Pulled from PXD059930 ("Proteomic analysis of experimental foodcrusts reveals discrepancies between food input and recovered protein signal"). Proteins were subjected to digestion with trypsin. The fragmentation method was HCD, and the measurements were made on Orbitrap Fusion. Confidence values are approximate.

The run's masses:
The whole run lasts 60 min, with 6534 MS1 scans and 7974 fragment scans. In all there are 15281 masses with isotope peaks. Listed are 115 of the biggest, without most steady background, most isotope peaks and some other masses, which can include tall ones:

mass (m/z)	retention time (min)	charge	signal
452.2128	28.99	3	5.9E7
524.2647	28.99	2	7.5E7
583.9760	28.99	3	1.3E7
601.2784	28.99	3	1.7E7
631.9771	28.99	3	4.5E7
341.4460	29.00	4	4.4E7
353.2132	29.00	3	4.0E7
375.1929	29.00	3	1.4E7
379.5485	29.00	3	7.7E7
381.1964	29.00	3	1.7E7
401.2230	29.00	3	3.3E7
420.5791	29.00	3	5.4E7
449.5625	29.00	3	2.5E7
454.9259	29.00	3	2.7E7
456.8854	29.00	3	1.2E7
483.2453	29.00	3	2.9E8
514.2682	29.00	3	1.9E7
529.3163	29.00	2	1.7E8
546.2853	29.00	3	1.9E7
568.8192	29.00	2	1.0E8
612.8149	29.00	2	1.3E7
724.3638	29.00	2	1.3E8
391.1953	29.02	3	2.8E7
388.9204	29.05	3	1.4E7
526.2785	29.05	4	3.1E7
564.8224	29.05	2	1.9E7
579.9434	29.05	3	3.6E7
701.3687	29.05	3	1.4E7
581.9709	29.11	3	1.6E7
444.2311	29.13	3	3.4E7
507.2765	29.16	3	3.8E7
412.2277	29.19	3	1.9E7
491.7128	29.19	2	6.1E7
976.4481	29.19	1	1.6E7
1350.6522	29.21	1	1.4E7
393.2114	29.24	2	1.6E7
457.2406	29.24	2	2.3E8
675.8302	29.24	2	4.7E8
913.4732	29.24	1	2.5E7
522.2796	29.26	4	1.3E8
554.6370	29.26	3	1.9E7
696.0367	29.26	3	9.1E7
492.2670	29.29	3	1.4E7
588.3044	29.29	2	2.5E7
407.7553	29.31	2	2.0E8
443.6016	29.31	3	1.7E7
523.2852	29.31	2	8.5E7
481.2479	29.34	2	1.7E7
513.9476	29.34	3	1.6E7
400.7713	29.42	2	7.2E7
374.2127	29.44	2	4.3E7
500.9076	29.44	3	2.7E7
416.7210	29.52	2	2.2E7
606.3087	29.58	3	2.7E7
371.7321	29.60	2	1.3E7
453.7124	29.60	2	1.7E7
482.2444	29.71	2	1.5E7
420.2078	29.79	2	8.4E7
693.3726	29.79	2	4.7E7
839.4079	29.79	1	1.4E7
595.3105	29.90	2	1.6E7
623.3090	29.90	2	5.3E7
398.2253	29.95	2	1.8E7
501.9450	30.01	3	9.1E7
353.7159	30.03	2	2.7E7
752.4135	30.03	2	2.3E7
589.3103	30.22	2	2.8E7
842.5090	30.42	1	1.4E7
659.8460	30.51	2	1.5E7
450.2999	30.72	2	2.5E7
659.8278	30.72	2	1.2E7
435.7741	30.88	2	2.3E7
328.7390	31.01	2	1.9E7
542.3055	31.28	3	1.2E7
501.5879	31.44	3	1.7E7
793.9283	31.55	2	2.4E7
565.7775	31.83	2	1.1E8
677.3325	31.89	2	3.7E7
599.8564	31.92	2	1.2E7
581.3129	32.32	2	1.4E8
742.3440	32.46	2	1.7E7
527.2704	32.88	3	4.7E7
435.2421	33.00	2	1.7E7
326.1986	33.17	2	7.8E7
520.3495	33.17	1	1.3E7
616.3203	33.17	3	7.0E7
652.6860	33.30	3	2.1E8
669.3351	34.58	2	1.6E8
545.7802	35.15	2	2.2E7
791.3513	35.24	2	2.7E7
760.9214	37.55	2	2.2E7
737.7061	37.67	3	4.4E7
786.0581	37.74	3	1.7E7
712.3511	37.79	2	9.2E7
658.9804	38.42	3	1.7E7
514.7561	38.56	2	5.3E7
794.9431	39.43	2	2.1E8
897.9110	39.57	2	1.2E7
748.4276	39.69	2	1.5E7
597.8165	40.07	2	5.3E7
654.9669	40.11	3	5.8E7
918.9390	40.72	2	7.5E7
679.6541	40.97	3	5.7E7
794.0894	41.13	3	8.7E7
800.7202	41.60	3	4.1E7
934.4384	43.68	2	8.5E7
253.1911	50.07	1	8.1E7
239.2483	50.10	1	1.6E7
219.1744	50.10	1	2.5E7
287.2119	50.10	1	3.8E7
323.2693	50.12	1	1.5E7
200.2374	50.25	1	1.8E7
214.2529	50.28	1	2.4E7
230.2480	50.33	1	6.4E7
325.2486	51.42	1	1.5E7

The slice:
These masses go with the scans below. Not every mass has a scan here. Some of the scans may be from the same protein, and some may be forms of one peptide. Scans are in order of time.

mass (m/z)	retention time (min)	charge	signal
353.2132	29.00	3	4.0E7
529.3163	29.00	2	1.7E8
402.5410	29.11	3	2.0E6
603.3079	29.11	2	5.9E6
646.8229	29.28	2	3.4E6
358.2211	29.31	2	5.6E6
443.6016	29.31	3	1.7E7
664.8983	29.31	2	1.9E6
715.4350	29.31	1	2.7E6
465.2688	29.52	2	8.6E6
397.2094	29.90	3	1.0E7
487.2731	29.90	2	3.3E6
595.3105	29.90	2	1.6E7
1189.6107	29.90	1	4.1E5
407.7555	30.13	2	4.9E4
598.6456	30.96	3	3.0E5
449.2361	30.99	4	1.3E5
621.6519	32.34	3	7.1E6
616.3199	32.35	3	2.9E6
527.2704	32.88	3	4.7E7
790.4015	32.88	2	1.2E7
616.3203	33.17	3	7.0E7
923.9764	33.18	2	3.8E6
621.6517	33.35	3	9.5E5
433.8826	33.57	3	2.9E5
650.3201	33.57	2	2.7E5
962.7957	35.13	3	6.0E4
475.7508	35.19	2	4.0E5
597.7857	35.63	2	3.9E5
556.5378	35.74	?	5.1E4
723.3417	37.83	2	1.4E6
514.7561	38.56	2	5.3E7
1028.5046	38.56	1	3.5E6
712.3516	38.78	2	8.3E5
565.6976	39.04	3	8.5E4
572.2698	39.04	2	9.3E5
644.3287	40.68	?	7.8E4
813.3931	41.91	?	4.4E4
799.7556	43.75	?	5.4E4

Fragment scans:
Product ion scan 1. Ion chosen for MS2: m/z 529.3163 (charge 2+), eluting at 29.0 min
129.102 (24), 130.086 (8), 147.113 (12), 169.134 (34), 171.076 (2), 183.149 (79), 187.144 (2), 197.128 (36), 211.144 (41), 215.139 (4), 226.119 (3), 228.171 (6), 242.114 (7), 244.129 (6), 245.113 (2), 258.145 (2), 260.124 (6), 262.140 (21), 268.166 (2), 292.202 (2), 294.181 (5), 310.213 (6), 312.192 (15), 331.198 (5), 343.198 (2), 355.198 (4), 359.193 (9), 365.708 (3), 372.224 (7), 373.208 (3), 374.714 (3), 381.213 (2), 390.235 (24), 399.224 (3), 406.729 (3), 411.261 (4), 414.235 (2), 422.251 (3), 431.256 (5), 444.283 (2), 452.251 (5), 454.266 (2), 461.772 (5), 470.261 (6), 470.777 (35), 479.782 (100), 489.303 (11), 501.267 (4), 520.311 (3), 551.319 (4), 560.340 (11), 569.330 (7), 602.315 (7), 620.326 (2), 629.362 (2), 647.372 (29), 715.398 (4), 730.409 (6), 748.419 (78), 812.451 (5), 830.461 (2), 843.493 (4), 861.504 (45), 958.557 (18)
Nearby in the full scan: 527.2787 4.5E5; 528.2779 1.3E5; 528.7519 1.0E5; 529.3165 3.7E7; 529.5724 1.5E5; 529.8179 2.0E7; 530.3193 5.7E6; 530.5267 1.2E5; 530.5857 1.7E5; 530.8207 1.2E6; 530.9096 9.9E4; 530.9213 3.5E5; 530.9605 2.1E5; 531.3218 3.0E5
Proposed sequence: VPLTSAVKDK
Probability correct: 99%
Source protein: Calcium-transporting ATPase (atp2a1l, A0A1S3NFL1, Salmo salar)
Assignments: 129.102: y1-H2O, 130.086: y1-NH3, 147.113: y1, 169.134: a2, 183.149: PL-CO internal, 187.144: LT-CO internal, 197.128: b2, 211.144: PL internal, 215.139: LT internal, 228.171: VK internal, 242.114: TSA-H2O internal, 244.129: y2-H2O, 245.113: y2-NH3, 258.145: SAV internal, 260.124: TSA internal, 262.140: y2, 292.202: b3-H2O, 294.181: PLT-H2O internal, 310.213: b3, 312.192: PLT internal, 343.198: VKD internal, 359.193: TSAV internal, 365.708: y7-H2O^2+, 372.224: y3-H2O, 373.208: y3-NH3, 374.714: y7^2+, 390.235: y3, 399.224: PLTS internal, 411.261: b4, 414.235: AVKD internal, 422.251: y8-H2O^2+, 431.256: y8^2+, 470.261: PLTSA internal, 470.777: y9-H2O^2+, 479.782: y9^2+, 489.303: y4, 520.311: parent-H2O^2+, 551.319: b6-H2O, 560.340: y5, 569.330: b6, 629.362: y6-H2O, 647.372: y6, 730.409: y7-H2O, 748.419: y7, 843.493: y8-H2O, 861.504: y8, 958.557: y9

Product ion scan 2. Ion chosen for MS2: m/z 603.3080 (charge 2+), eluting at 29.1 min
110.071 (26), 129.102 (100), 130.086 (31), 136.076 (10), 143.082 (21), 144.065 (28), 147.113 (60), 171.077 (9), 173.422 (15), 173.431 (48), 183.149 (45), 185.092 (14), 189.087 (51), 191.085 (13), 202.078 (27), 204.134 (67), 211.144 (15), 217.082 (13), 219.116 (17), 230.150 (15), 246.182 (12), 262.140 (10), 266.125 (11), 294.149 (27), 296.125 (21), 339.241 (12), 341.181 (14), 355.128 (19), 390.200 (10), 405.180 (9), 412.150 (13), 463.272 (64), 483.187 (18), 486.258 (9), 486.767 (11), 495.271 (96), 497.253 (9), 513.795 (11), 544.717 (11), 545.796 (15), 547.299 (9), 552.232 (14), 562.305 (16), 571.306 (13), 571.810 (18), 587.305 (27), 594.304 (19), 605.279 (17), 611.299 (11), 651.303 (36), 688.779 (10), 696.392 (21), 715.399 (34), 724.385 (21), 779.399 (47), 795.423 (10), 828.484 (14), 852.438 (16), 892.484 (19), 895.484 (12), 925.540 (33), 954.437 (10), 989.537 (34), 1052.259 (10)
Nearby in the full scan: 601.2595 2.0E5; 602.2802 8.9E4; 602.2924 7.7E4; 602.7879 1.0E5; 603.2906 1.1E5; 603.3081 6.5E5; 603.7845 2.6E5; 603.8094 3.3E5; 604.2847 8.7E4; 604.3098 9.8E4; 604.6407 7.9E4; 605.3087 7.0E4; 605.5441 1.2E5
Proposed sequence: DTPLKVEEM[+15.9949]K
Probability correct: 99%
Source protein: Calcium-transporting ATPase (atp2a1l, A0A1S3NFL1, Salmo salar)
Assignments: 129.102: y1-H2O, 130.086: y1-NH3, 147.113: y1, 189.087: a2, 217.082: b2, 230.150: y2-CH4SO, 294.149: y2, 296.125: b3-H2O, 339.241: PLK internal, 390.200: y6^2+, 405.180: y3-H2O, 463.272: y8-CH4SO^2+, 486.258: KVEE internal, 495.271: y8^2+, 513.795: y9-CH4SO^2+, 545.796: y9^2+, 552.232: y4, 571.306: parent-CH4SO^2+, 571.810: parent-CH4SO^2+ isotope, 587.305: y5-CH4SO, 594.304: parent-H2O^2+, 651.303: y5, 696.392: PLKVEE internal, 715.399: y6-CH4SO, 779.399: y6, 828.484: y7-CH4SO, 892.484: y7, 925.540: y8-CH4SO, 989.537: y8

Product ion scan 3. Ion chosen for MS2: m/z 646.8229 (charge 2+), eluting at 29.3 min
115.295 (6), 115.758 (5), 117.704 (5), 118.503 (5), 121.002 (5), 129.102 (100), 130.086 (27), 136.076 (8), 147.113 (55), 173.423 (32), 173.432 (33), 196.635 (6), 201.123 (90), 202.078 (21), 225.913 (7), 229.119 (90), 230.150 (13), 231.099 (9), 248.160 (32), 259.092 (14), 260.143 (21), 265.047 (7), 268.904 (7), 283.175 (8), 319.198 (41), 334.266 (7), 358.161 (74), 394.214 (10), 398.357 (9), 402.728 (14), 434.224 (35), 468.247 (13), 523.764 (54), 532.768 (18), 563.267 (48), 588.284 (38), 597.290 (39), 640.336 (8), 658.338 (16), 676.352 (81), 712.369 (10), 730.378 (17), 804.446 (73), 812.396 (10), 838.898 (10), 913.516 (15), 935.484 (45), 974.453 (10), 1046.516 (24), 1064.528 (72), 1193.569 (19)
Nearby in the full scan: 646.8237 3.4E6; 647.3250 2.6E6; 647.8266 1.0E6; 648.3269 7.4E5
Proposed sequence: VEEMKLEDATK
Probability correct: 99%
Source protein: Calcium-transporting ATPase (atp2a1l, A0A1S3NFL1, Salmo salar)
Assignments: 129.102: y1-H2O, 130.086: y1-NH3, 147.113: y1, 201.123: a2, 229.119: b2, 230.150: y2-H2O, 231.099: EE-CO internal, 248.160: y2, 259.092: EE internal, 260.143: MK internal, 319.198: y3, 358.161: b3, 394.214: y7-NH3^2+, 402.728: y7^2+, 434.224: y4, 468.247: y8^2+, 523.764: y9-H2O^2+, 532.768: y9^2+, 563.267: y5, 588.284: y10-H2O^2+, 597.290: y10^2+, 658.338: y6-H2O, 676.352: y6, 712.369: b6-H2O, 730.378: b6, 804.446: y7, 935.484: y8, 974.453: b8, 1046.516: y9-H2O, 1064.528: y9, 1193.569: y10

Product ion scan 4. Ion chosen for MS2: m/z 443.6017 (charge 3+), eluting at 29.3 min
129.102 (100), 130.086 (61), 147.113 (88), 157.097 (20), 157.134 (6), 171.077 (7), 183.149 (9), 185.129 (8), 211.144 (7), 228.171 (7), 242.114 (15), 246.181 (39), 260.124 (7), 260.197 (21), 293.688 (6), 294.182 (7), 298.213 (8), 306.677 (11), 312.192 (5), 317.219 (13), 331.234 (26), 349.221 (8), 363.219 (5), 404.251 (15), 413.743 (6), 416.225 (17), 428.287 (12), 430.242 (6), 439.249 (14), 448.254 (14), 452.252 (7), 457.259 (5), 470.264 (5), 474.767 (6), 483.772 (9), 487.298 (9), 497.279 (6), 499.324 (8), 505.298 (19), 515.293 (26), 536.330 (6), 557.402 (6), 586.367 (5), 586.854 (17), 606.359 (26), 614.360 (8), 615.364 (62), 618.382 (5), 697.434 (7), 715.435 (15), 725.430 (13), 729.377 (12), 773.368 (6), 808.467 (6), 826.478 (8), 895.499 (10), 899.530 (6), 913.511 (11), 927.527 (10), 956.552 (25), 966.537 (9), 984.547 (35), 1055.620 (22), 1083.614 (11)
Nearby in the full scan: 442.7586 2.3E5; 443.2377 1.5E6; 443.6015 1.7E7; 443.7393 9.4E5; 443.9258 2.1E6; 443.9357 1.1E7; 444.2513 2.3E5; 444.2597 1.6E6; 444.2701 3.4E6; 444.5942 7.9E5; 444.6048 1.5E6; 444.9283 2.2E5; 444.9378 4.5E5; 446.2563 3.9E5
Proposed sequence: VGTTRVPLTSAVK
Probability correct: 99%
Source protein: Calcium-transporting ATPase (atp2a1l, A0A1S3NFL1, Salmo salar)
Assignments: 129.102: a2, 130.086: y1-NH3, 147.113: y1, 157.097: b2, 183.149: PL-CO internal, 211.144: PL internal, 228.171: y2-H2O, 242.114: GTT-H2O internal, 246.181: y2, 260.124: GTT internal, 294.182: PLT-H2O internal, 312.192: PLT internal, 317.219: y3, 404.251: y4, 416.225: GTTR internal, 470.264: PLTSA internal, 487.298: a5, 497.279: b5-H2O, 505.298: y5, 515.293: b5, 536.330: y10^2+, 586.367: a6, 586.854: y11^2+, 606.359: y12-H2O^2+, 614.360: b6, 615.364: y12^2+, 618.382: y6, 715.435: y7, 1055.620: a11, 1083.614: b11

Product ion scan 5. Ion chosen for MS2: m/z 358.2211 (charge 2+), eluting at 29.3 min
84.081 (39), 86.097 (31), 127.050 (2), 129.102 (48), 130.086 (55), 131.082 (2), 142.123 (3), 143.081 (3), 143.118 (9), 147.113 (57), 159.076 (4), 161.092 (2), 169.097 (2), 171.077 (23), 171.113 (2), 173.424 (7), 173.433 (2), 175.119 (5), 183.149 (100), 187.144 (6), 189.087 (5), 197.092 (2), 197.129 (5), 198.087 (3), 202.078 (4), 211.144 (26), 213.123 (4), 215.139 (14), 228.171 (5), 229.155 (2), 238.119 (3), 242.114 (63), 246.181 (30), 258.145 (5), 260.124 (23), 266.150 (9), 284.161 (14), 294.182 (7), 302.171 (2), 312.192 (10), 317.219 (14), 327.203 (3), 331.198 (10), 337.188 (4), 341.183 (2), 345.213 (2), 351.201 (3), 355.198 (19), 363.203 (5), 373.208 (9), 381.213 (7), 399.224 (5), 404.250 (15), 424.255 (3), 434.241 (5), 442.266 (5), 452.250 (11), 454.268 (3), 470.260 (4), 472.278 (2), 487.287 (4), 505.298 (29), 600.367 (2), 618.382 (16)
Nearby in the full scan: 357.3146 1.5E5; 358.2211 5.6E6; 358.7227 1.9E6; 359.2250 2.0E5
Relative to scan 4, the neutral mass is about 613.36 Da lighter. The two peak together, so the shorter may have broken off the longer in the ion source. Recurring here: that scan's y1, y2, y3, y4, y5 and y6. Shifted by that mass: that scan's b11 to 470.260 (b5 here).
Proposed sequence: PLTSAVK
Probability correct: 99%
Source protein: Calcium-transporting ATPase (atp2a1l, A0A1S3NFL1, Salmo salar)
Assignments: 84.081: immonium K-NH3, 86.097: immonium L/I, 129.102: y1-H2O, 130.086: y1-NH3, 131.082: SA-CO internal, 143.118: AV-CO internal, 147.113: y1, 159.076: SA internal, 161.092: TS-CO internal, 171.077: TS-H2O internal, 171.113: AV internal, 183.149: a2, 187.144: LT-CO internal, 189.087: TS internal, 197.129: LT-H2O internal, 211.144: b2, 215.139: LT internal, 228.171: y2-H2O, 229.155: y2-NH3, 242.114: TSA-H2O internal, 246.181: y2, 258.145: SAV internal, 260.124: TSA internal, 284.161: LTS-H2O internal, 294.182: b3-H2O, 302.171: LTS internal, 312.192: b3, 317.219: y3, 373.208: LTSA internal, 381.213: b4-H2O, 399.224: b4, 404.250: y4, 442.266: a5, 452.250: b5-H2O, 470.260: b5, 487.287: y5-H2O, 505.298: y5, 600.367: y6-H2O, 618.382: y6

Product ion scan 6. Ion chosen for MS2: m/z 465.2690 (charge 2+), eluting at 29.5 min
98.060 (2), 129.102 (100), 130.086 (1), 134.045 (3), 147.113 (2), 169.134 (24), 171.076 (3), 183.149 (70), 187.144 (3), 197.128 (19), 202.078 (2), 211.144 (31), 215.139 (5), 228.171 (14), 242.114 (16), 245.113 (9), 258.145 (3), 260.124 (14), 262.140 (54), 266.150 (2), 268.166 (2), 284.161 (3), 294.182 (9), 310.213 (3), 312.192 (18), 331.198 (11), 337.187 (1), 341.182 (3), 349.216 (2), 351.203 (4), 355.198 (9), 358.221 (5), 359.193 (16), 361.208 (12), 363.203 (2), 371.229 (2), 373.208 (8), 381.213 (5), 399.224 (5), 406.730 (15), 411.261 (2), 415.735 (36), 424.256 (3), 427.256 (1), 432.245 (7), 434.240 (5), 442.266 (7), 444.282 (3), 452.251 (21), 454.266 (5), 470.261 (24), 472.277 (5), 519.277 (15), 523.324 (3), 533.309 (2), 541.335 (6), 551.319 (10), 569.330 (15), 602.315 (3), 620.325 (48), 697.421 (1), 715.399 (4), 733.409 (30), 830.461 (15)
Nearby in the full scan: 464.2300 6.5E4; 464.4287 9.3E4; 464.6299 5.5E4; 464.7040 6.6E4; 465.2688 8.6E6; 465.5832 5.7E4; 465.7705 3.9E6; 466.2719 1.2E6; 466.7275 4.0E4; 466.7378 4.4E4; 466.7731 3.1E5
Against scan 1, this peptide measures about 128.09 Da lighter. The peaks in common include scan 1's b2, b3, b4 and b6. Shifted by that mass: scan 1's y2 to 134.045 (y1 here), y3 to 262.140 (y2 here), y4 to 361.208 (y3 here), y5 to 432.245 (y4 here), y6 to 519.277 (y5 here).
Proposed sequence: VPLTSAVKD
Probability correct: 99%
Source protein: Calcium-transporting ATPase (atp2a1l, A0A1S3NFL1, Salmo salar)
Assignments: 134.045: y1, 169.134: a2, 183.149: PL-CO internal, 187.144: LT-CO internal, 197.128: b2, 211.144: PL internal, 215.139: LT internal, 228.171: VK internal, 242.114: TSA-H2O internal, 245.113: y2-NH3, 258.145: SAV internal, 260.124: TSA internal, 262.140: y2, 294.182: PLT-H2O internal, 310.213: b3, 312.192: PLT internal, 359.193: TSAV internal, 361.208: y3, 373.208: LTSA internal, 399.224: PLTS internal, 406.730: y8-H2O^2+, 411.261: b4, 415.735: y8^2+, 432.245: y4, 470.261: PLTSA internal, 519.277: y5, 541.335: a6, 551.319: b6-H2O, 569.330: b6, 602.315: y6-H2O, 620.325: y6, 715.399: y7-H2O, 733.409: y7, 830.461: y8

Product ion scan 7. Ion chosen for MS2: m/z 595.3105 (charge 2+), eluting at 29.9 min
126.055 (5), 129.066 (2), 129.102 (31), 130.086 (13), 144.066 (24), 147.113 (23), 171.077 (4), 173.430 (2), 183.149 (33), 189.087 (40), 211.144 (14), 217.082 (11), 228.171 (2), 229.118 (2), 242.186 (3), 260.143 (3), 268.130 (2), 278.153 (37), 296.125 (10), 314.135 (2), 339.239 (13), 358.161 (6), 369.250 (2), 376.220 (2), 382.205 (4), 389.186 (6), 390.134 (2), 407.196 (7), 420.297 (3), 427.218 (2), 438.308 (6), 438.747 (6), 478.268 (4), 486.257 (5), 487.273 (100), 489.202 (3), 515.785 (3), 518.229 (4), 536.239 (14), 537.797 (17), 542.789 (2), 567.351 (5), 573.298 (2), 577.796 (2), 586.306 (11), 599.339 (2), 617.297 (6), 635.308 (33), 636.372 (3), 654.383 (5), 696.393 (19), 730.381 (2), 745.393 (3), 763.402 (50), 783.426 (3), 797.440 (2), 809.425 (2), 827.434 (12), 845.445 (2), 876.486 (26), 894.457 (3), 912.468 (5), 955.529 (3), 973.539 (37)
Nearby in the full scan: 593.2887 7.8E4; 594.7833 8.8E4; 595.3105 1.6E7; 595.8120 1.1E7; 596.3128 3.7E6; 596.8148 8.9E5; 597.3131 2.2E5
Against scan 2, this peptide measures about 15.99 Da lighter. Shared peaks include that scan's b2 and y1. Shifted by that mass, divided by the ion's charge: scan 2's y2 to 278.153, y4 to 536.239, y5 to 635.308, y6 to 763.402, y6^2+ to 382.205.
Proposed sequence: DTPLKVEEMK
Probability correct: 99%
Source protein: Calcium-transporting ATPase (atp2a1l, A0A1S3NFL1, Salmo salar)
Assignments: 129.102: y1-H2O, 130.086: y1-NH3, 147.113: y1, 183.149: PL-CO internal, 189.087: a2, 211.144: PL internal, 217.082: b2, 228.171: KV internal, 229.118: VE internal, 242.186: LK internal, 260.143: y2-H2O, 278.153: y2, 296.125: b3-H2O, 314.135: b3, 339.239: PLK internal, 358.161: VEE internal, 382.205: y6^2+, 389.186: y3-H2O, 390.134: EEM internal, 407.196: y3, 427.218: b4, 438.308: PLKV internal, 438.747: y7^2+, 478.268: y8-H2O^2+, 486.257: KVEE internal, 487.273: y8^2+, 489.202: VEEM internal, 518.229: y4-H2O, 536.239: y4, 537.797: y9^2+, 567.351: PLKVE internal, 586.306: parent-H2O^2+, 617.297: y5-H2O, 635.308: y5, 636.372: b6-H2O, 654.383: b6, 696.393: PLKVEE internal, 745.393: y6-H2O, 763.402: y6, 783.426: b7, 876.486: y7, 894.457: b8-H2O, 912.468: b8, 955.529: y8-H2O, 973.539: y8

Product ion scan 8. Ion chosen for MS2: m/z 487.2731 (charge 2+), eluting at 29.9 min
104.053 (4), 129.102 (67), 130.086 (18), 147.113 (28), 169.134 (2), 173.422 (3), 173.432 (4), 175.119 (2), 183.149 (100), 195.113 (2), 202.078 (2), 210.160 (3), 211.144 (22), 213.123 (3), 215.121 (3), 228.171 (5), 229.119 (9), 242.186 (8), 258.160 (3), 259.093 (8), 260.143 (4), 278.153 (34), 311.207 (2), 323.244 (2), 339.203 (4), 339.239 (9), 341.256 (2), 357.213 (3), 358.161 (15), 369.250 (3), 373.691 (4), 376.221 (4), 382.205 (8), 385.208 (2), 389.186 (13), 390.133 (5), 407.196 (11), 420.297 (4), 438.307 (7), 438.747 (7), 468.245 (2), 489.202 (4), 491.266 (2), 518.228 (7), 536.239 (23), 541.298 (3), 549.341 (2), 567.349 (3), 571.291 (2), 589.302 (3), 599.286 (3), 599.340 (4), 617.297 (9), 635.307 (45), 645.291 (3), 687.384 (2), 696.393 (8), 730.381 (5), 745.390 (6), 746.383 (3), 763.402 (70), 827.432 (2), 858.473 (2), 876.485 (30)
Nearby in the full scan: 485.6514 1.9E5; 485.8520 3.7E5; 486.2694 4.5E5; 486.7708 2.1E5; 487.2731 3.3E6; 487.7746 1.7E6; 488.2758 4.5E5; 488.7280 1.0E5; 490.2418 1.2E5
Compared with scan 7, the neutral mass is about 216.07 Da lighter. The two peak together, so the shorter may have broken off the longer in the ion source. Shared peaks include scan 7's y2, y3, y4, y5, y6, y6^2+, y7 and y7^2+. Shifted by that mass: that scan's b4 to 211.144 (b2 here), b6 to 438.307 (b4 here), b7 to 567.349 (b5 here), b8 to 696.393 (b6 here).
Proposed sequence: PLKVEEMK
Probability correct: 99%
Source protein: Calcium-transporting ATPase (atp2a1l, A0A1S3NFL1, Salmo salar)
Assignments: 104.053: immonium M, 129.102: y1-H2O, 130.086: y1-NH3, 147.113: y1, 183.149: a2, 211.144: b2, 228.171: KV internal, 229.119: VE internal, 242.186: LK internal, 259.093: EE internal, 260.143: y2-H2O, 278.153: y2, 339.203: KVE-H2O internal, 339.239: b3, 341.256: LKV internal, 357.213: KVE internal, 358.161: VEE internal, 373.691: y6-NH3^2+, 382.205: y6^2+, 389.186: y3-H2O, 390.133: EEM internal, 407.196: y3, 420.297: b4-H2O, 438.307: b4, 438.747: y7^2+, 489.202: VEEM internal, 518.228: y4-H2O, 536.239: y4, 549.341: b5-H2O, 567.349: b5, 617.297: y5-H2O, 635.307: y5, 696.393: b6, 745.390: y6-H2O, 763.402: y6, 827.432: b7, 858.473: y7-H2O, 876.485: y7

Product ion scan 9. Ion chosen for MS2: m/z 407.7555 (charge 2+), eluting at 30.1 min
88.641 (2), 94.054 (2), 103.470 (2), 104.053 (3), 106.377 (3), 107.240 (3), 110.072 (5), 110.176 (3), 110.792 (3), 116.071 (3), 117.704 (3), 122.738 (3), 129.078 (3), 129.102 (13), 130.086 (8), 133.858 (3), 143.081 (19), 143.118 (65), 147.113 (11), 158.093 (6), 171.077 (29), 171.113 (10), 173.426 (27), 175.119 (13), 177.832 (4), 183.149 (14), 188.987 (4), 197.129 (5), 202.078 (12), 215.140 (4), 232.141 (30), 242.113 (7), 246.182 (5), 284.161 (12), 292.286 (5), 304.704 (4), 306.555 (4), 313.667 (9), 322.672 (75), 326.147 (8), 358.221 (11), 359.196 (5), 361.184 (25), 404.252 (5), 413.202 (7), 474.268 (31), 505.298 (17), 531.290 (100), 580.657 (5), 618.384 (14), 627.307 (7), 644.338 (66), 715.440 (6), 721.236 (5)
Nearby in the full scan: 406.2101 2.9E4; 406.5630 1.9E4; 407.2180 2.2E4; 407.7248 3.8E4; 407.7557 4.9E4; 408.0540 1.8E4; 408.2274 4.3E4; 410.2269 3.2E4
Relative to scan 5, the neutral mass is about 99.07 Da heavier. Shared peaks include scan 5's y1, y2, y4, y5 and y6.
Proposed sequence: VPLTSAVK
Probability correct: 90%
Source protein: Calcium-transporting ATPase (atp2a1l, A0A1S3NFL1, Salmo salar)
Assignments: 129.102: y1-H2O, 130.086: y1-NH3, 147.113: y1, 197.129: b2, 246.182: y2, 358.221: y7^2+, 404.252: y4, 505.298: y5, 618.384: y6, 715.440: y7

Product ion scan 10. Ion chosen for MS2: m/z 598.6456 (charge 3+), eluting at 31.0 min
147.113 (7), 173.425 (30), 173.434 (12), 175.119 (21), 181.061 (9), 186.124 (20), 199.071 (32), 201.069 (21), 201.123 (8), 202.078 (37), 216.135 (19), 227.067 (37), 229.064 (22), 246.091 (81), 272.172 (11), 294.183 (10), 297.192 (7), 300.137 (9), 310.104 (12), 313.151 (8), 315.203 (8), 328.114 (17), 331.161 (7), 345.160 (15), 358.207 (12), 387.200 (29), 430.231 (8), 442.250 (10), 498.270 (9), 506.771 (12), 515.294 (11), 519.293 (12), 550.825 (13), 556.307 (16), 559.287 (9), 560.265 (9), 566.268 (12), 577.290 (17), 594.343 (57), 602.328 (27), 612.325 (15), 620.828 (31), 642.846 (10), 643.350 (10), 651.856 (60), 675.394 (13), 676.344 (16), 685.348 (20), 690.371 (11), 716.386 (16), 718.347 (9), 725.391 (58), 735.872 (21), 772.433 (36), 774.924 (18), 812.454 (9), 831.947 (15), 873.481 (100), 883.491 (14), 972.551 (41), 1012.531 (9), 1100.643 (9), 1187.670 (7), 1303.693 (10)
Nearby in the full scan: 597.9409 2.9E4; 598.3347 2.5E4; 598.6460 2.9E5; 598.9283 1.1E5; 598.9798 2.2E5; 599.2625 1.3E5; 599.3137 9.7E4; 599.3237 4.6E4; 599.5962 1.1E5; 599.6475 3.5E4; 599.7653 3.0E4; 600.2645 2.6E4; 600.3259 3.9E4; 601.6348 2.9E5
Proposed sequence: MNVFN[+0.9840]SKVTGLSKPDR
Probability correct: 99%
Source protein: Calcium-transporting ATPase (atp2a1l, A0A1S3NFL1, Salmo salar)
Assignments: 175.119: y1, 201.123: VT internal, 216.135: SK internal, 229.064: b2-NH3, 246.091: b2, 297.192: SKV-H2O internal, 313.151: N[+0.9840]SK-H2O internal, 315.203: SKV internal, 331.161: N[+0.9840]SK internal, 345.160: b3, 358.207: y6^2+, 387.200: y3, 430.231: N[+0.9840]SKV internal, 498.270: y4-NH3, 515.294: y4, 550.825: y10^2+, 594.343: y11^2+, 602.328: y5, 642.846: y12-H2O^2+, 643.350: y12-H2O^2+ isotope, 651.856: y12^2+, 716.386: y13-H2O^2+, 725.391: y13^2+, 772.433: y7, 774.924: y14^2+, 831.947: y15^2+, 873.481: y8, 972.551: y9, 1100.643: y10, 1187.670: y11

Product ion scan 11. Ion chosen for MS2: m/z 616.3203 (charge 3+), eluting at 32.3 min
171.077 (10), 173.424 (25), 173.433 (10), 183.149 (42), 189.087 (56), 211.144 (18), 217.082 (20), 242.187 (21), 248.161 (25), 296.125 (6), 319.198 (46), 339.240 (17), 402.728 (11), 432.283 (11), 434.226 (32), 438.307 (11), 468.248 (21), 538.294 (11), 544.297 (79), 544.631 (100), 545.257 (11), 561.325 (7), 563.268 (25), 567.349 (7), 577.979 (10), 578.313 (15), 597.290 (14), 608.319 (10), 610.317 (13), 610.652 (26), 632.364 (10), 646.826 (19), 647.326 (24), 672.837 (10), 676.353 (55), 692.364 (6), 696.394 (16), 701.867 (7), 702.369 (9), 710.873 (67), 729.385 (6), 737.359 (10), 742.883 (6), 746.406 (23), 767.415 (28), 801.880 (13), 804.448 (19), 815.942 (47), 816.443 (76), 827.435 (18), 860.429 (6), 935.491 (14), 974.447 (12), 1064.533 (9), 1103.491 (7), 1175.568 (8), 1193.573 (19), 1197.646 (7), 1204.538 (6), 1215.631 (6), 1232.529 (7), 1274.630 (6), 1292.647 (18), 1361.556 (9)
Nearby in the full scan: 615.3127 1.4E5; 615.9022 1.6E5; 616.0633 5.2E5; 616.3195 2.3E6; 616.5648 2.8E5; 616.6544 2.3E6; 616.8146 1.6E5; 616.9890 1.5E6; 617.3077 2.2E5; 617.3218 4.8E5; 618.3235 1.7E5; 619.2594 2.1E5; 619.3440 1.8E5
Compared with scan 3, the neutral mass is about 554.31 Da heavier. The peaks in common include scan 3's y6, y7, y7^2+, y8, y8^2+, y9, y10 and y10^2+.
Proposed sequence: DTPLKVEEMKLEDATK
Probability correct: 99%
Source protein: Calcium-transporting ATPase (atp2a1l, A0A1S3NFL1, Salmo salar)
Assignments: 183.149: PL-CO internal, 189.087: a2, 211.144: PL internal, 217.082: b2, 248.161: y2, 296.125: b3-H2O, 319.198: y3, 339.240: PLK internal, 402.728: y7^2+, 434.226: y4, 438.307: PLKV internal, 468.248: y8^2+, 538.294: b5-NH3, 544.297: y14^3+, 544.631: y14^3+ isotope, 545.257: y5-H2O, 563.268: y5, 567.349: PLKVE internal, 577.979: y15^3+, 578.313: y15^3+ isotope, 597.290: y10^2+, 610.317: parent-H2O^3+, 610.652: parent-NH3^3+, 646.826: y11^2+, 647.326: y11^2+ isotope, 676.353: y6, 696.394: PLKVEE internal, 701.867: y12-H2O^2+, 710.873: y12^2+, 767.415: y13^2+, 804.448: y7, 815.942: y14^2+, 816.443: y14^2+ isotope, 935.491: y8, 1064.533: y9, 1175.568: y10-H2O, 1193.573: y10, 1274.630: y11-H2O, 1292.647: y11
Probably mixed in: LKETTERLEDEEEINAELTAK [z=4] - 242.187: b2, 432.283: y4, 561.325: y5, 632.364: y6, 702.369: b6, 746.406: y7, 1215.631: b10

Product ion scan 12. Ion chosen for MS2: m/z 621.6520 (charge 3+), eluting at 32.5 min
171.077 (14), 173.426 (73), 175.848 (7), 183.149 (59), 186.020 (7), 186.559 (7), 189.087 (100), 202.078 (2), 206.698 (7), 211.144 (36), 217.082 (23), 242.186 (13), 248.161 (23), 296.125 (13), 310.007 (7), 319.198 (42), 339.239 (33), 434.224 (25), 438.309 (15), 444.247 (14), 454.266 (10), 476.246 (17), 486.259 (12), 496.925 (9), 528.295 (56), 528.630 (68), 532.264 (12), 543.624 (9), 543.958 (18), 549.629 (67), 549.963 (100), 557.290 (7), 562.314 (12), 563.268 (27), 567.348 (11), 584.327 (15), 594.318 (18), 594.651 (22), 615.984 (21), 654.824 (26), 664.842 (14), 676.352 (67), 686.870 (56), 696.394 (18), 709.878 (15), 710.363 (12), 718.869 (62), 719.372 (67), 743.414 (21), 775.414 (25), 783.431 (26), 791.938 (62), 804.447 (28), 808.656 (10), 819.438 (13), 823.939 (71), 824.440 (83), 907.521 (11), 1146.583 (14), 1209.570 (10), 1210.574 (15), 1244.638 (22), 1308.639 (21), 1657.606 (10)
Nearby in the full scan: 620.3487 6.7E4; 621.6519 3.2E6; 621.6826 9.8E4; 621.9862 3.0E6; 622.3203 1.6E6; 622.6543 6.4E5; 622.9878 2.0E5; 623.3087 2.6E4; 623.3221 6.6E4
Compared with scan 11, the neutral mass is about 16.00 Da heavier. Shared peaks include that scan's b2, y2, y3, y4, y5, y6 and y7. Moved by the same mass, divided by the ion's charge: that scan's y8^2+ to 476.246, y10 to 1209.570, y11 to 1308.639, y11^2+ to 654.824, y12^2+ to 718.869.
Proposed sequence: DTPLKVEEM[+15.9949]KLEDATK
Probability correct: 99%
Source protein: Calcium-transporting ATPase (atp2a1l, A0A1S3NFL1, Salmo salar)
Assignments: 189.087: a2, 217.082: b2, 248.161: y2, 296.125: b3-H2O, 319.198: y3, 339.239: PLK internal, 434.224: y4, 438.309: PLKV internal, 444.247: y8-CH4SO^2+, 476.246: y8^2+, 486.259: KVEE internal, 549.629: y14^3+, 549.963: y14^3+ isotope, 563.268: y5, 567.348: PLKVE internal, 615.984: parent-NH3^3+, 654.824: y11^2+, 676.352: y6, 686.870: y12-CH4SO^2+, 696.394: PLKVEE internal, 710.363: y12-NH3^2+, 718.869: y12^2+, 719.372: y12^2+ isotope, 743.414: y13-CH4SO^2+, 775.414: y13^2+, 783.431: b7, 791.938: y14-CH4SO^2+, 804.447: y7, 823.939: y14^2+, 824.440: y14^2+ isotope, 1209.570: y10, 1244.638: y11-CH4SO, 1308.639: y11

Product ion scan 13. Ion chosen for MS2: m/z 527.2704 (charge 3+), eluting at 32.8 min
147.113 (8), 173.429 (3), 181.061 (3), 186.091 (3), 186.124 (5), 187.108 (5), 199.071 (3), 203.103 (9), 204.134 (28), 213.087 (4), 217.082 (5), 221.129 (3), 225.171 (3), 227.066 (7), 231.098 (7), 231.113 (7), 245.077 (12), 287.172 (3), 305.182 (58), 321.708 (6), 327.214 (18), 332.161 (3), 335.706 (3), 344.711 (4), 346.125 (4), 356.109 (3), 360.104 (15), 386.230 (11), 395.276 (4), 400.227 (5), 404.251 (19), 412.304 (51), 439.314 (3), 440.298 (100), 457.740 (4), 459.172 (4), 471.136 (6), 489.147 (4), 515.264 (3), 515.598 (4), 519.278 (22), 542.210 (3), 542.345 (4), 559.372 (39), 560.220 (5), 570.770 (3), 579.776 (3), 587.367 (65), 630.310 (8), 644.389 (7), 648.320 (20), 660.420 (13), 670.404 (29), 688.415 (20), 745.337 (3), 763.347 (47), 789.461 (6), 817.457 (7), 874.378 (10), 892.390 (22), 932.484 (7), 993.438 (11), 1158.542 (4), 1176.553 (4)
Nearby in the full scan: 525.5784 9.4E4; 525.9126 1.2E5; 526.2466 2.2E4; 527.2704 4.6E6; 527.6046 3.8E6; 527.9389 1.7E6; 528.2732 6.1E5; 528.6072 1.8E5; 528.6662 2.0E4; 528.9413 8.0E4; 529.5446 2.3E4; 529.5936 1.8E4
Proposed sequence: RIGIFTEDEDVTGK
Probability correct: 99%
Source protein: Calcium-transporting ATPase (atp2a1l, A0A1S3NFL1, Salmo salar)
Assignments: 147.113: y1, 186.124: y2-H2O, 187.108: y2-NH3, 203.103: TE-CO internal, 204.134: y2, 213.087: TE-H2O internal, 217.082: ED-CO internal, 227.066: ED-H2O internal, 231.098: TE internal, 245.077: ED internal, 287.172: y3-H2O, 305.182: y3, 327.214: b3, 335.706: b6-H2O^2+, 344.711: b6^2+, 346.125: TED internal, 360.104: DED internal, 400.227: b7-H2O^2+, 404.251: y4, 412.304: a4, 440.298: b4, 457.740: b8-H2O^2+, 459.172: DEDV internal, 489.147: EDED internal, 519.278: y5, 559.372: a5, 579.776: b10-H2O^2+, 587.367: b5, 630.310: y6-H2O, 648.320: y6, 660.420: a6, 670.404: b6-H2O, 688.415: b6, 745.337: y7-H2O, 763.347: y7, 789.461: a7, 817.457: b7, 874.378: y8-H2O, 892.390: y8, 932.484: b8, 993.438: y9, 1158.542: b10-H2O, 1176.553: b10

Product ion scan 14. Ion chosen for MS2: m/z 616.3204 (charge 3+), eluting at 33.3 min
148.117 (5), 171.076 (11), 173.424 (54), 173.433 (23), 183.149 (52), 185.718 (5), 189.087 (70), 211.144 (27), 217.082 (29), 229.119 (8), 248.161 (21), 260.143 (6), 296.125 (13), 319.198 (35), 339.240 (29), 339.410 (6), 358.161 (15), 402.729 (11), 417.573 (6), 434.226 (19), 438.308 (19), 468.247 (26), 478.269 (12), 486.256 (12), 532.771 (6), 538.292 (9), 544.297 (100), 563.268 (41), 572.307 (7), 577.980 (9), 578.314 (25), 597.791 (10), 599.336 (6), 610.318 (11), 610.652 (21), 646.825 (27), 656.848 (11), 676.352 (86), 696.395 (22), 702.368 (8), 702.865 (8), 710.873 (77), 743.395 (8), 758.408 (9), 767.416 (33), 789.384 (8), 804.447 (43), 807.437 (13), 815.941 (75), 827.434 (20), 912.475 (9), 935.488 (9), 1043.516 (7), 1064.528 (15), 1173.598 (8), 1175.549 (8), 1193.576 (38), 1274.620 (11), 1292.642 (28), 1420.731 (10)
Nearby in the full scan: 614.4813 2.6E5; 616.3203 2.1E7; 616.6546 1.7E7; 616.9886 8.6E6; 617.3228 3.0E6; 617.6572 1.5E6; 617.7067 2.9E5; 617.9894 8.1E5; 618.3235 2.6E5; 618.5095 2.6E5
Same precursor as scan 11. Recurring here: scan 11's y10, y11, y11^2+, y12^2+, y13^2+, y14^2+, y14^3+ and y15^3+.
Proposed sequence: DTPLKVEEMKLEDATK
Probability correct: 99%
Source protein: Calcium-transporting ATPase (atp2a1l, A0A1S3NFL1, Salmo salar)
Assignments: 183.149: PL-CO internal, 189.087: a2, 211.144: PL internal, 217.082: b2, 229.119: VE internal, 248.161: y2, 260.143: MK internal, 296.125: b3-H2O, 319.198: y3, 339.240: PLK internal, 358.161: VEE internal, 402.729: y7^2+, 434.226: y4, 438.308: PLKV internal, 468.247: y8^2+, 486.256: KVEE internal, 532.771: y9^2+, 538.292: b5-NH3, 544.297: y14^3+, 563.268: y5, 577.980: y15^3+, 610.318: parent-H2O^3+, 610.652: parent-NH3^3+, 646.825: y11^2+, 676.352: y6, 696.395: PLKVEE internal, 710.873: y12^2+, 758.408: y13-H2O^2+, 767.416: y13^2+, 804.447: y7, 815.941: y14^2+, 912.475: b8, 935.488: y8, 1043.516: b9, 1064.528: y9, 1193.576: y10, 1292.642: y11, 1420.731: y12

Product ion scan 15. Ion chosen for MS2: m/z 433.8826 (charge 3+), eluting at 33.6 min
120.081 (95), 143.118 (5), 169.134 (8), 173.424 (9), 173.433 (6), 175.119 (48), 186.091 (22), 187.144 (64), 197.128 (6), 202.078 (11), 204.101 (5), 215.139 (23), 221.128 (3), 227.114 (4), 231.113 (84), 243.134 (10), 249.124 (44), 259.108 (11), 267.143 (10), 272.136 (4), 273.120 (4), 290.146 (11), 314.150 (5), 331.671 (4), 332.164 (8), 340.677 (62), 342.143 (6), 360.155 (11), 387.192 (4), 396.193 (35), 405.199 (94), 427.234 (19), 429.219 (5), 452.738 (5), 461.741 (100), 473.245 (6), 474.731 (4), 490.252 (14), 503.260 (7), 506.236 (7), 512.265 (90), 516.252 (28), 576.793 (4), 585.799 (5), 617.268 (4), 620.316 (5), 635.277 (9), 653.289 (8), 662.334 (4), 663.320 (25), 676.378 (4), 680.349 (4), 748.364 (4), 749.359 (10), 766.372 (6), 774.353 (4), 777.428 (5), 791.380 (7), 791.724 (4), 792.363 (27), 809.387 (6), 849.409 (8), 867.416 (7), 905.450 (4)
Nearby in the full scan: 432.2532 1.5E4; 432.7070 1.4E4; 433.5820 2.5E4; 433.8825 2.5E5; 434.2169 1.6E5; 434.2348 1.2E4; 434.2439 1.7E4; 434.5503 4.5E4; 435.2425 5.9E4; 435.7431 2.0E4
Proposed sequence: EFTLEFSRDR
Probability correct: 99%
Source protein: Calcium-transporting ATPase (atp2a1l, A0A1S3NFL1, Salmo salar)
Assignments: 120.081: immonium F, 175.119: y1, 187.144: TL-CO internal, 197.128: TL-H2O internal, 215.139: TL internal, 243.134: LE internal, 249.124: a2, 259.108: b2-H2O, 267.143: y4^2+, 272.136: y2-H2O, 273.120: y2-NH3, 290.146: y2, 331.671: y5-H2O^2+, 332.164: y5-NH3^2+, 340.677: y5^2+, 360.155: b3-H2O, 396.193: y6-H2O^2+, 405.199: y6^2+, 429.219: y3-NH3, 452.738: y7-H2O^2+, 461.741: y7^2+, 503.260: y8-H2O^2+, 506.236: FSRD internal, 512.265: y8^2+, 516.252: y4-NH3, 576.793: y9-H2O^2+, 585.799: y9^2+, 662.334: y5-H2O, 663.320: y5-NH3, 680.349: y5, 791.380: y6-H2O, 792.363: y6-NH3, 809.387: y6, 905.450: y7-NH3

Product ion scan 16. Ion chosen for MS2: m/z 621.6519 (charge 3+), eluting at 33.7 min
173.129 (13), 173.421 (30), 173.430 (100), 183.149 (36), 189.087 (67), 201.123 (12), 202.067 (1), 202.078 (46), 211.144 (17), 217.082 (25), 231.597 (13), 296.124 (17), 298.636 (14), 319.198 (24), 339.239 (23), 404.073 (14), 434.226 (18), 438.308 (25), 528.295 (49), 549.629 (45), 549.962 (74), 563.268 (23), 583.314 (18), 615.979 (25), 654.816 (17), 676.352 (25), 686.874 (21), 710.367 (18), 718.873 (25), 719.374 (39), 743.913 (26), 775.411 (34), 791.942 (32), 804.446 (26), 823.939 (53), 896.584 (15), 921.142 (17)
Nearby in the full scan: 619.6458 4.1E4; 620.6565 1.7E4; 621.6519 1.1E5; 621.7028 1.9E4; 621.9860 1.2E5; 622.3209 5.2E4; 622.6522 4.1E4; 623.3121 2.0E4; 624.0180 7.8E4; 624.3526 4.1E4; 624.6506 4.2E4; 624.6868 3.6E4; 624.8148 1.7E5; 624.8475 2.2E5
Same precursor as scan 12. The peaks in common include that scan's y5, y6, y7, y11^2+, y12^2+, y13^2+, y14^2+ and y14^3+.
Proposed sequence: DTPLKVEEM[+15.9949]KLEDATK
Probability correct: 99%
Source protein: Calcium-transporting ATPase (atp2a1l, A0A1S3NFL1, Salmo salar)
Assignments: 189.087: a2, 217.082: b2, 296.124: b3-H2O, 319.198: y3, 339.239: PLK internal, 434.226: y4, 438.308: PLKV internal, 549.629: y14^3+, 549.962: y14^3+ isotope, 563.268: y5, 583.314: y15^3+, 615.979: parent-NH3^3+, 654.816: y11^2+, 676.352: y6, 686.874: y12-CH4SO^2+, 718.873: y12^2+, 719.374: y12^2+ isotope, 775.411: y13^2+, 791.942: y14-CH4SO^2+, 804.446: y7, 823.939: y14^2+

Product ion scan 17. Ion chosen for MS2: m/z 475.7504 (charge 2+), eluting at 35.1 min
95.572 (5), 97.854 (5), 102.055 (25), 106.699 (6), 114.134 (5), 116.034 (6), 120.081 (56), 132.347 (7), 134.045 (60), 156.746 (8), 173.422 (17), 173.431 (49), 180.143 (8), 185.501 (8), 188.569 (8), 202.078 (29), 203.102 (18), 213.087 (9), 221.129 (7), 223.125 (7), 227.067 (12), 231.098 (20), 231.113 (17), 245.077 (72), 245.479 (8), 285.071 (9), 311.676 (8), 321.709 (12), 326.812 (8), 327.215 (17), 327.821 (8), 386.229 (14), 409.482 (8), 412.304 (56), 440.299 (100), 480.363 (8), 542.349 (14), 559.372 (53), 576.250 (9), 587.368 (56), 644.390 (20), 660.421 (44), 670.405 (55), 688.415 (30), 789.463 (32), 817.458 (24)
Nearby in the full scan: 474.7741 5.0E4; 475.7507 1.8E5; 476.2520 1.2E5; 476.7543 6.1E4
Against scan 13, the neutral mass is about 629.30 Da lighter. The peaks in common include scan 13's b3, b4, b5, b6 and b7. Moved by the same mass: that scan's y7 to 134.045 (y1 here).
Proposed sequence: RIGIFTED
Probability correct: 98%
Source protein: Calcium-transporting ATPase (atp2a1l, A0A1S3NFL1, Salmo salar)
Assignments: 102.055: immonium E, 116.034: y1-H2O, 120.081: immonium F, 134.045: y1, 203.102: TE-CO internal, 213.087: TE-H2O internal, 231.098: TE internal, 245.077: y2-H2O, 327.215: b3, 412.304: a4, 440.299: b4, 559.372: a5, 587.368: b5, 660.421: a6, 670.405: b6-H2O, 688.415: b6, 789.463: a7, 817.458: b7

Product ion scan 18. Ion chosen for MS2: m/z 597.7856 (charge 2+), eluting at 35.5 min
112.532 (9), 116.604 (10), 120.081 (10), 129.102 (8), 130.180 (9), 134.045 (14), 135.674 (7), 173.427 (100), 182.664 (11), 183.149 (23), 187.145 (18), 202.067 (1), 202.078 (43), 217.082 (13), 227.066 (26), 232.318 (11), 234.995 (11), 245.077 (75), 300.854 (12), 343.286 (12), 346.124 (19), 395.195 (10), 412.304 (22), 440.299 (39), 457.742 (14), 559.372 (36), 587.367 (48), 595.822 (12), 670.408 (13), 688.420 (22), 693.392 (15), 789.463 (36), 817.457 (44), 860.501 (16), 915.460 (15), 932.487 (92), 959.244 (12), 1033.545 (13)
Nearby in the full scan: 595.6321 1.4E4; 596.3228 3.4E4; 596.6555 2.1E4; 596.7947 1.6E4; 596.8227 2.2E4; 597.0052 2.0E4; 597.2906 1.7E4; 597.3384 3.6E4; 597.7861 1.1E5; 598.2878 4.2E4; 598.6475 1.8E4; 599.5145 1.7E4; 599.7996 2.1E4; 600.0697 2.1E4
Against scan 17, this peptide measures about 244.07 Da heavier. Recurring here: scan 17's b4, b5, b6, b7 and y1.
Proposed sequence: RIGIFTEDED
Probability correct: 99%
Source protein: Calcium-transporting ATPase (atp2a1l, A0A1S3NFL1, Salmo salar)
Assignments: 120.081: immonium F, 134.045: y1, 245.077: y2-H2O, 346.124: TED internal, 412.304: a4, 440.299: b4, 457.742: b8-H2O^2+, 559.372: a5, 587.367: b5, 670.408: b6-H2O, 688.420: b6, 789.463: a7, 817.457: b7, 915.460: b8-NH3, 932.487: b8

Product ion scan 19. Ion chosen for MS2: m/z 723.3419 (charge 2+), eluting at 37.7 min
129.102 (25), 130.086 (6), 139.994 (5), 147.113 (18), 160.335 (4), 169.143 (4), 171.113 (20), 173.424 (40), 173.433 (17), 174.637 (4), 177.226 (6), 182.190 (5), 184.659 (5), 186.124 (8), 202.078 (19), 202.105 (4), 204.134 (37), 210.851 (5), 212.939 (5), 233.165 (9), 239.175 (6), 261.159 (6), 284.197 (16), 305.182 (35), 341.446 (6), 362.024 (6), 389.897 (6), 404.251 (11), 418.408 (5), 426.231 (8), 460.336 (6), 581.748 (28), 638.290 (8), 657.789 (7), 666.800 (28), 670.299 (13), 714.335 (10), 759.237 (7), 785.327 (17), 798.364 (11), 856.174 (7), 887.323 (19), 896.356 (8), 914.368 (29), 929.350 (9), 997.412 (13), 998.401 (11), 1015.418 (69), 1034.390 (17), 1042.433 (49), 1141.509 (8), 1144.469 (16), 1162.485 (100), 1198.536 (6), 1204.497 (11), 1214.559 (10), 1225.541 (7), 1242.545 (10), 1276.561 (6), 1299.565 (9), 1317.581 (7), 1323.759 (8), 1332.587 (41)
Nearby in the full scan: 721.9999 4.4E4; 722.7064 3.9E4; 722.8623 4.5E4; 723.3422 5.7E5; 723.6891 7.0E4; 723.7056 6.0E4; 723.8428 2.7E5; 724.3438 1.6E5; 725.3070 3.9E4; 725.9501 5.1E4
Compared with scan 13, this peptide measures about 134.12 Da lighter. The peaks in common include that scan's y1, y2, y3 and y4. Moved by the same mass: scan 13's b10 to 1042.433 (b9 here).
Proposed sequence: IGIFTEDEDVTGK plus a sodium ion in place of a proton (+21.982 Da), site not determined
Probability correct: 90%
Source protein: Calcium-transporting ATPase (atp2a1l, A0A1S3NFL1, Salmo salar)
Assignments: 129.102: y1-H2O, 130.086: y1-NH3, 147.113: y1, 171.113: b2, 186.124: y2-H2O, 204.134: y2, 233.165: IF-CO internal, 261.159: IF internal, 284.197: b3, 305.182: y3, 404.251: y4, 581.748: y10^2+, 638.290: y11^2+, 657.789: y12-H2O^2+, 666.800: y12^2+, 670.299: y6, 714.335: parent-H2O^2+, 785.327: y7, 896.356: y8-H2O, 914.368: y8, 997.412: y9-H2O, 998.401: y9-NH3, 1015.418: y9, 1042.433: b9, 1141.509: b10, 1144.469: y10-H2O, 1162.485: y10, 1214.559: a11, 1242.545: b11, 1299.565: b12, 1332.587: y12

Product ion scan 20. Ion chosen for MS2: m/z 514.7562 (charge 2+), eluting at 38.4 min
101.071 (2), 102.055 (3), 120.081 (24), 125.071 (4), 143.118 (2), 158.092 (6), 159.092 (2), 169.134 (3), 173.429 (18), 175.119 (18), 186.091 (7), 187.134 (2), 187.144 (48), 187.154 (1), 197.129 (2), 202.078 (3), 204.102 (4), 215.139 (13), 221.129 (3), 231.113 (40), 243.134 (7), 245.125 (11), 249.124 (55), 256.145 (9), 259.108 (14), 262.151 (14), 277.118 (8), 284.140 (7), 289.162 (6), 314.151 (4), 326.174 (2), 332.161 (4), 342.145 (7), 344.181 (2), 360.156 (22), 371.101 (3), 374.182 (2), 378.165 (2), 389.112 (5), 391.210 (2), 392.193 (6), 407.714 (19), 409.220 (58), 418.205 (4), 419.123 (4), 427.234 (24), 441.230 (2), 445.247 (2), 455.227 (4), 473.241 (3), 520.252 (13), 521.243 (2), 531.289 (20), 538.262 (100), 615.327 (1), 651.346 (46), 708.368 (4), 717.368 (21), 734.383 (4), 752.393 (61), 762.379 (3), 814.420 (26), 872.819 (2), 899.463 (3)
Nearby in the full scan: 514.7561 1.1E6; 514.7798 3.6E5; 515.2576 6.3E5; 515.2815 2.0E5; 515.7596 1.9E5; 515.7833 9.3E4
Relative to scan 15, the neutral mass is about 271.13 Da lighter. Shared peaks include that scan's y1. Shifted by that mass, divided by the ion's charge: that scan's y5 to 409.220 (y3 here), y6 to 538.262 (y4 here), y7^2+ to 326.174 (y5^2+ here).
Proposed sequence: EFTLEFSR
Probability correct: 99%
Source protein: Calcium-transporting ATPase (atp2a1l, A0A1S3NFL1, Salmo salar)
Assignments: 102.055: a1, 120.081: immonium F, 158.092: y1-NH3, 175.119: y1, 243.134: LE internal, 245.125: y2-NH3, 249.124: a2, 259.108: b2-H2O, 262.151: y2, 277.118: b2, 326.174: y5^2+, 344.181: TLE internal, 360.156: b3-H2O, 378.165: b3, 391.210: y3-H2O, 392.193: y3-NH3, 409.220: y3, 441.230: y7-H2O^2+, 473.241: b4-H2O, 520.252: y4-H2O, 538.262: y4, 651.346: y5, 734.383: y6-H2O, 752.393: y6, 899.463: y7
Probably mixed in: TIPWLENR [z=2] - 215.139: b2, 289.162: y2, 418.205: y3, 531.289: y4, 717.368: y5, 814.420: y6

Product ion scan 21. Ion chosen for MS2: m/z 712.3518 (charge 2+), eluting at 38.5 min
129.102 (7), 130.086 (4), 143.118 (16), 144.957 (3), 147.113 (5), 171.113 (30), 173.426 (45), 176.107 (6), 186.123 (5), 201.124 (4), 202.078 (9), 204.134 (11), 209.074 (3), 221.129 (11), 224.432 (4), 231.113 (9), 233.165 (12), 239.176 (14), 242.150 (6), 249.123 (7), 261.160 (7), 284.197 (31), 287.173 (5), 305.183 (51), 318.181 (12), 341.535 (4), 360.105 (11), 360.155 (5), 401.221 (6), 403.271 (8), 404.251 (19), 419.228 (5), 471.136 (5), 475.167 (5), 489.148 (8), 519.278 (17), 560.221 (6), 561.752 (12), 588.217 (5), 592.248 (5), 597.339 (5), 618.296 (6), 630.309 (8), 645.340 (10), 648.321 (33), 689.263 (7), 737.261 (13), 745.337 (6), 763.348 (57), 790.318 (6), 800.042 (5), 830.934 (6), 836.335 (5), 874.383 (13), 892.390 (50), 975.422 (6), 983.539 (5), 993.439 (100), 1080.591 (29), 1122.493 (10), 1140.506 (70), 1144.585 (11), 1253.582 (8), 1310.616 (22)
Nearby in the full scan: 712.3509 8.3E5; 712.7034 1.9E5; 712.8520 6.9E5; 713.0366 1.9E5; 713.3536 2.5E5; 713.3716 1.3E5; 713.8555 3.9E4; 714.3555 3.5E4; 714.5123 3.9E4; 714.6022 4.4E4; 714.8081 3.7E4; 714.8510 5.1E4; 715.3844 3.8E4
Relative to scan 19, this peptide measures about 21.98 Da lighter. Shared peaks include that scan's b2, b3, y1, y2, y3 and y4. Moved by the same mass: scan 19's y6 to 648.321, y7 to 763.348, y8 to 892.390, y9 to 993.439, y10 to 1140.506.
Proposed sequence: IGIFTEDEDVTGK
Probability correct: 99%
Source protein: Calcium-transporting ATPase (atp2a1l, A0A1S3NFL1, Salmo salar)
Assignments: 129.102: y1-H2O, 130.086: y1-NH3, 143.118: a2, 147.113: y1, 171.113: b2, 186.123: y2-H2O, 201.124: VT internal, 204.134: y2, 221.129: FT-CO internal, 231.113: FT-H2O internal, 233.165: IF-CO internal, 249.123: FT internal, 261.160: IF internal, 284.197: b3, 287.173: y3-H2O, 305.183: y3, 318.181: GIF internal, 360.105: DED internal, 404.251: y4, 419.228: GIFT internal, 475.167: TEDE internal, 489.148: EDED internal, 519.278: y5, 561.752: y10-H2O^2+, 618.296: y11-H2O^2+, 630.309: y6-H2O, 648.321: y6, 745.337: y7-H2O, 763.348: y7, 874.383: y8-H2O, 892.390: y8, 975.422: y9-H2O, 993.439: y9, 1122.493: y10-H2O, 1140.506: y10, 1253.582: y11, 1310.616: y12

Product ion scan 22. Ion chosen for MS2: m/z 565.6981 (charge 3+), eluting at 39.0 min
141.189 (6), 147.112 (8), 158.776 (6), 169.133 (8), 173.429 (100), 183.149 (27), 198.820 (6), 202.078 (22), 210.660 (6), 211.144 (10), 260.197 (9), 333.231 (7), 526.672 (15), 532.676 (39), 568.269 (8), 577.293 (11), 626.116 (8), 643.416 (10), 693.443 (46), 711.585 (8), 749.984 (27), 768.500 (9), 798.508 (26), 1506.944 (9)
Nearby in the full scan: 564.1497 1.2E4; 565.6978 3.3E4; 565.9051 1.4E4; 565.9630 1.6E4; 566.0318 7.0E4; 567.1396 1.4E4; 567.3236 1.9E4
Against scan 1, this peptide measures about 637.45 Da heavier. The peaks in common include scan 1's y1. Shifted by that mass, divided by the ion's charge: scan 1's y7^2+ to 693.443 (y13^2+ here), y8^2+ to 749.984 (y14^2+ here), y9^2+ to 798.508 (y15^2+ here).
Proposed sequence: VPLTSAVKDKILAVIK
Probability correct: 90%
Source protein: Calcium-transporting ATPase (atp2a1l, A0A1S3NFL1, Salmo salar)
Assignments: 147.112: y1, 169.133: a2, 260.197: y2, 532.676: y15^3+, 693.443: y13^2+, 749.984: y14^2+, 798.508: y15^2+

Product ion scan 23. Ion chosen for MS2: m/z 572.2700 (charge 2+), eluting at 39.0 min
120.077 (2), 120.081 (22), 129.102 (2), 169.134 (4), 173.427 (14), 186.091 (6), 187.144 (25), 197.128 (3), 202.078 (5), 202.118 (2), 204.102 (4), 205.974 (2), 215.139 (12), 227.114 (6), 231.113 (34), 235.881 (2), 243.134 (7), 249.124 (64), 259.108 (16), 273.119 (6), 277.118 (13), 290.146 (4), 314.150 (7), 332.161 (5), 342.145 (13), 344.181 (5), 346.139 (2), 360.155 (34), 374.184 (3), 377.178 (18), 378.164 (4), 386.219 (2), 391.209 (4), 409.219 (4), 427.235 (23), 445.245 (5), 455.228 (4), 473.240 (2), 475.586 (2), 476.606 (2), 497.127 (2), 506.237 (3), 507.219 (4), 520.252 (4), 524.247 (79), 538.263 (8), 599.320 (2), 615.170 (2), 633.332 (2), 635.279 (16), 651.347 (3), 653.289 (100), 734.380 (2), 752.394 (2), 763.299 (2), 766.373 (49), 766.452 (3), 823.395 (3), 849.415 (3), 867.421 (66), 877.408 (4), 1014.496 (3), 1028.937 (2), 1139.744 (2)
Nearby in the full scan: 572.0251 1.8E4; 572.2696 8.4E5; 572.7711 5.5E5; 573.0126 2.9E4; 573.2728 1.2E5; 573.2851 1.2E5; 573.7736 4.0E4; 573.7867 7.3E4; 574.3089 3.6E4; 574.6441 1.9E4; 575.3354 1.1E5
Against scan 20, this peptide measures about 115.03 Da heavier. The peaks in common include scan 20's b2 and b3. Shifted by that mass: that scan's y1 to 290.146 (y2 here), y2 to 377.178 (y3 here), y3 to 524.247 (y4 here), y4 to 653.289 (y5 here), y5 to 766.373 (y6 here).
Proposed sequence: EFTLEFSRD
Probability correct: 99%
Source protein: Calcium-transporting ATPase (atp2a1l, A0A1S3NFL1, Salmo salar)
Assignments: 120.081: immonium F, 187.144: TL-CO internal, 197.128: TL-H2O internal, 215.139: TL internal, 243.134: LE internal, 249.124: a2, 259.108: b2-H2O, 273.119: y2-NH3, 277.118: b2, 290.146: y2, 344.181: TLE internal, 360.155: b3-H2O, 377.178: y3, 378.164: b3, 391.209: FSR internal, 473.240: b4-H2O, 506.237: y4-H2O, 507.219: y4-NH3, 520.252: EFSR internal, 524.247: y4, 635.279: y5-H2O, 653.289: y5, 766.373: y6, 849.415: y7-H2O, 867.421: y7, 1014.496: y8

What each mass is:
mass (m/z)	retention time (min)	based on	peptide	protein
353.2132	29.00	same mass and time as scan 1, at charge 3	VPLTSAVKDK	atp2a1l
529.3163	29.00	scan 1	VPLTSAVKDK	atp2a1l
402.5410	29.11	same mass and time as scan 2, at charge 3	DTPLKVEEM[+15.9949]K	atp2a1l
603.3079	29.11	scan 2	DTPLKVEEM[+15.9949]K	atp2a1l
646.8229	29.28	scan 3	VEEMKLEDATK	atp2a1l
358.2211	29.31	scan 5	PLTSAVK	atp2a1l
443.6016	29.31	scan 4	VGTTRVPLTSAVK	atp2a1l
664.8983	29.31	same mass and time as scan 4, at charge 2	VGTTRVPLTSAVK	atp2a1l
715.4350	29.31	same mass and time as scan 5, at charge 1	PLTSAVK	atp2a1l
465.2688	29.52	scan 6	VPLTSAVKD	atp2a1l
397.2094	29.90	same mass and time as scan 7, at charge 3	DTPLKVEEMK	atp2a1l
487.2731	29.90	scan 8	PLKVEEMK	atp2a1l
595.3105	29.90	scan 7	DTPLKVEEMK	atp2a1l
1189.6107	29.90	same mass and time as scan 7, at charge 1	DTPLKVEEMK	atp2a1l
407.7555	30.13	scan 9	VPLTSAVK	atp2a1l
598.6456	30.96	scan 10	MNVFN[+0.9840]SKVTGLSKPDR	atp2a1l
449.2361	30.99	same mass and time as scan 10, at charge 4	MNVFN[+0.9840]SKVTGLSKPDR	atp2a1l
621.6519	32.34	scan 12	DTPLKVEEM[+15.9949]KLEDATK	atp2a1l
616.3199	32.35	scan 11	DTPLKVEEMKLEDATK	atp2a1l
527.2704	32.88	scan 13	RIGIFTEDEDVTGK	atp2a1l
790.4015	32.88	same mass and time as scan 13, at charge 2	RIGIFTEDEDVTGK	atp2a1l
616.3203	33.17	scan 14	DTPLKVEEMKLEDATK	atp2a1l
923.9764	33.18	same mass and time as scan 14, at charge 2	DTPLKVEEMKLEDATK	atp2a1l
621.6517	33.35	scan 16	DTPLKVEEM[+15.9949]KLEDATK	atp2a1l
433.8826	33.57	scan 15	EFTLEFSRDR	atp2a1l
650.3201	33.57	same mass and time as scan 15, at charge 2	EFTLEFSRDR	atp2a1l
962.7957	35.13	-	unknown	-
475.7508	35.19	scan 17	RIGIFTED	atp2a1l
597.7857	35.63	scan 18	RIGIFTEDED	atp2a1l
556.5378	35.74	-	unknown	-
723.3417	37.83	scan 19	IGIFTEDEDVTGK with a sodium ion in place of a proton (+21.982 Da); the site is not settled	atp2a1l
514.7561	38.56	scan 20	EFTLEFSR	atp2a1l
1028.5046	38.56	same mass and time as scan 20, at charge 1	EFTLEFSR	atp2a1l
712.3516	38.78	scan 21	IGIFTEDEDVTGK	atp2a1l
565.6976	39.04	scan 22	VPLTSAVKDKILAVIK	atp2a1l
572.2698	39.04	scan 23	EFTLEFSRD	atp2a1l
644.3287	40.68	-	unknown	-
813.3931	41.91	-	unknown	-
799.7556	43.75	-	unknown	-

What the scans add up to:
- Scans 1, 2, 3, 4, 5, 6, 7, 8, 9, 10, 11, 12, 13, 14, 15, 16, 17, 18, 19, 20, 21, 22 and 23: 18 peptides of Calcium-transporting ATPase (atp2a1l, A0A1S3NFL1, Salmo salar). These scans cover residues 452-467, 482-491, 527-547, 565-580 and 635-648 of its 993 residues.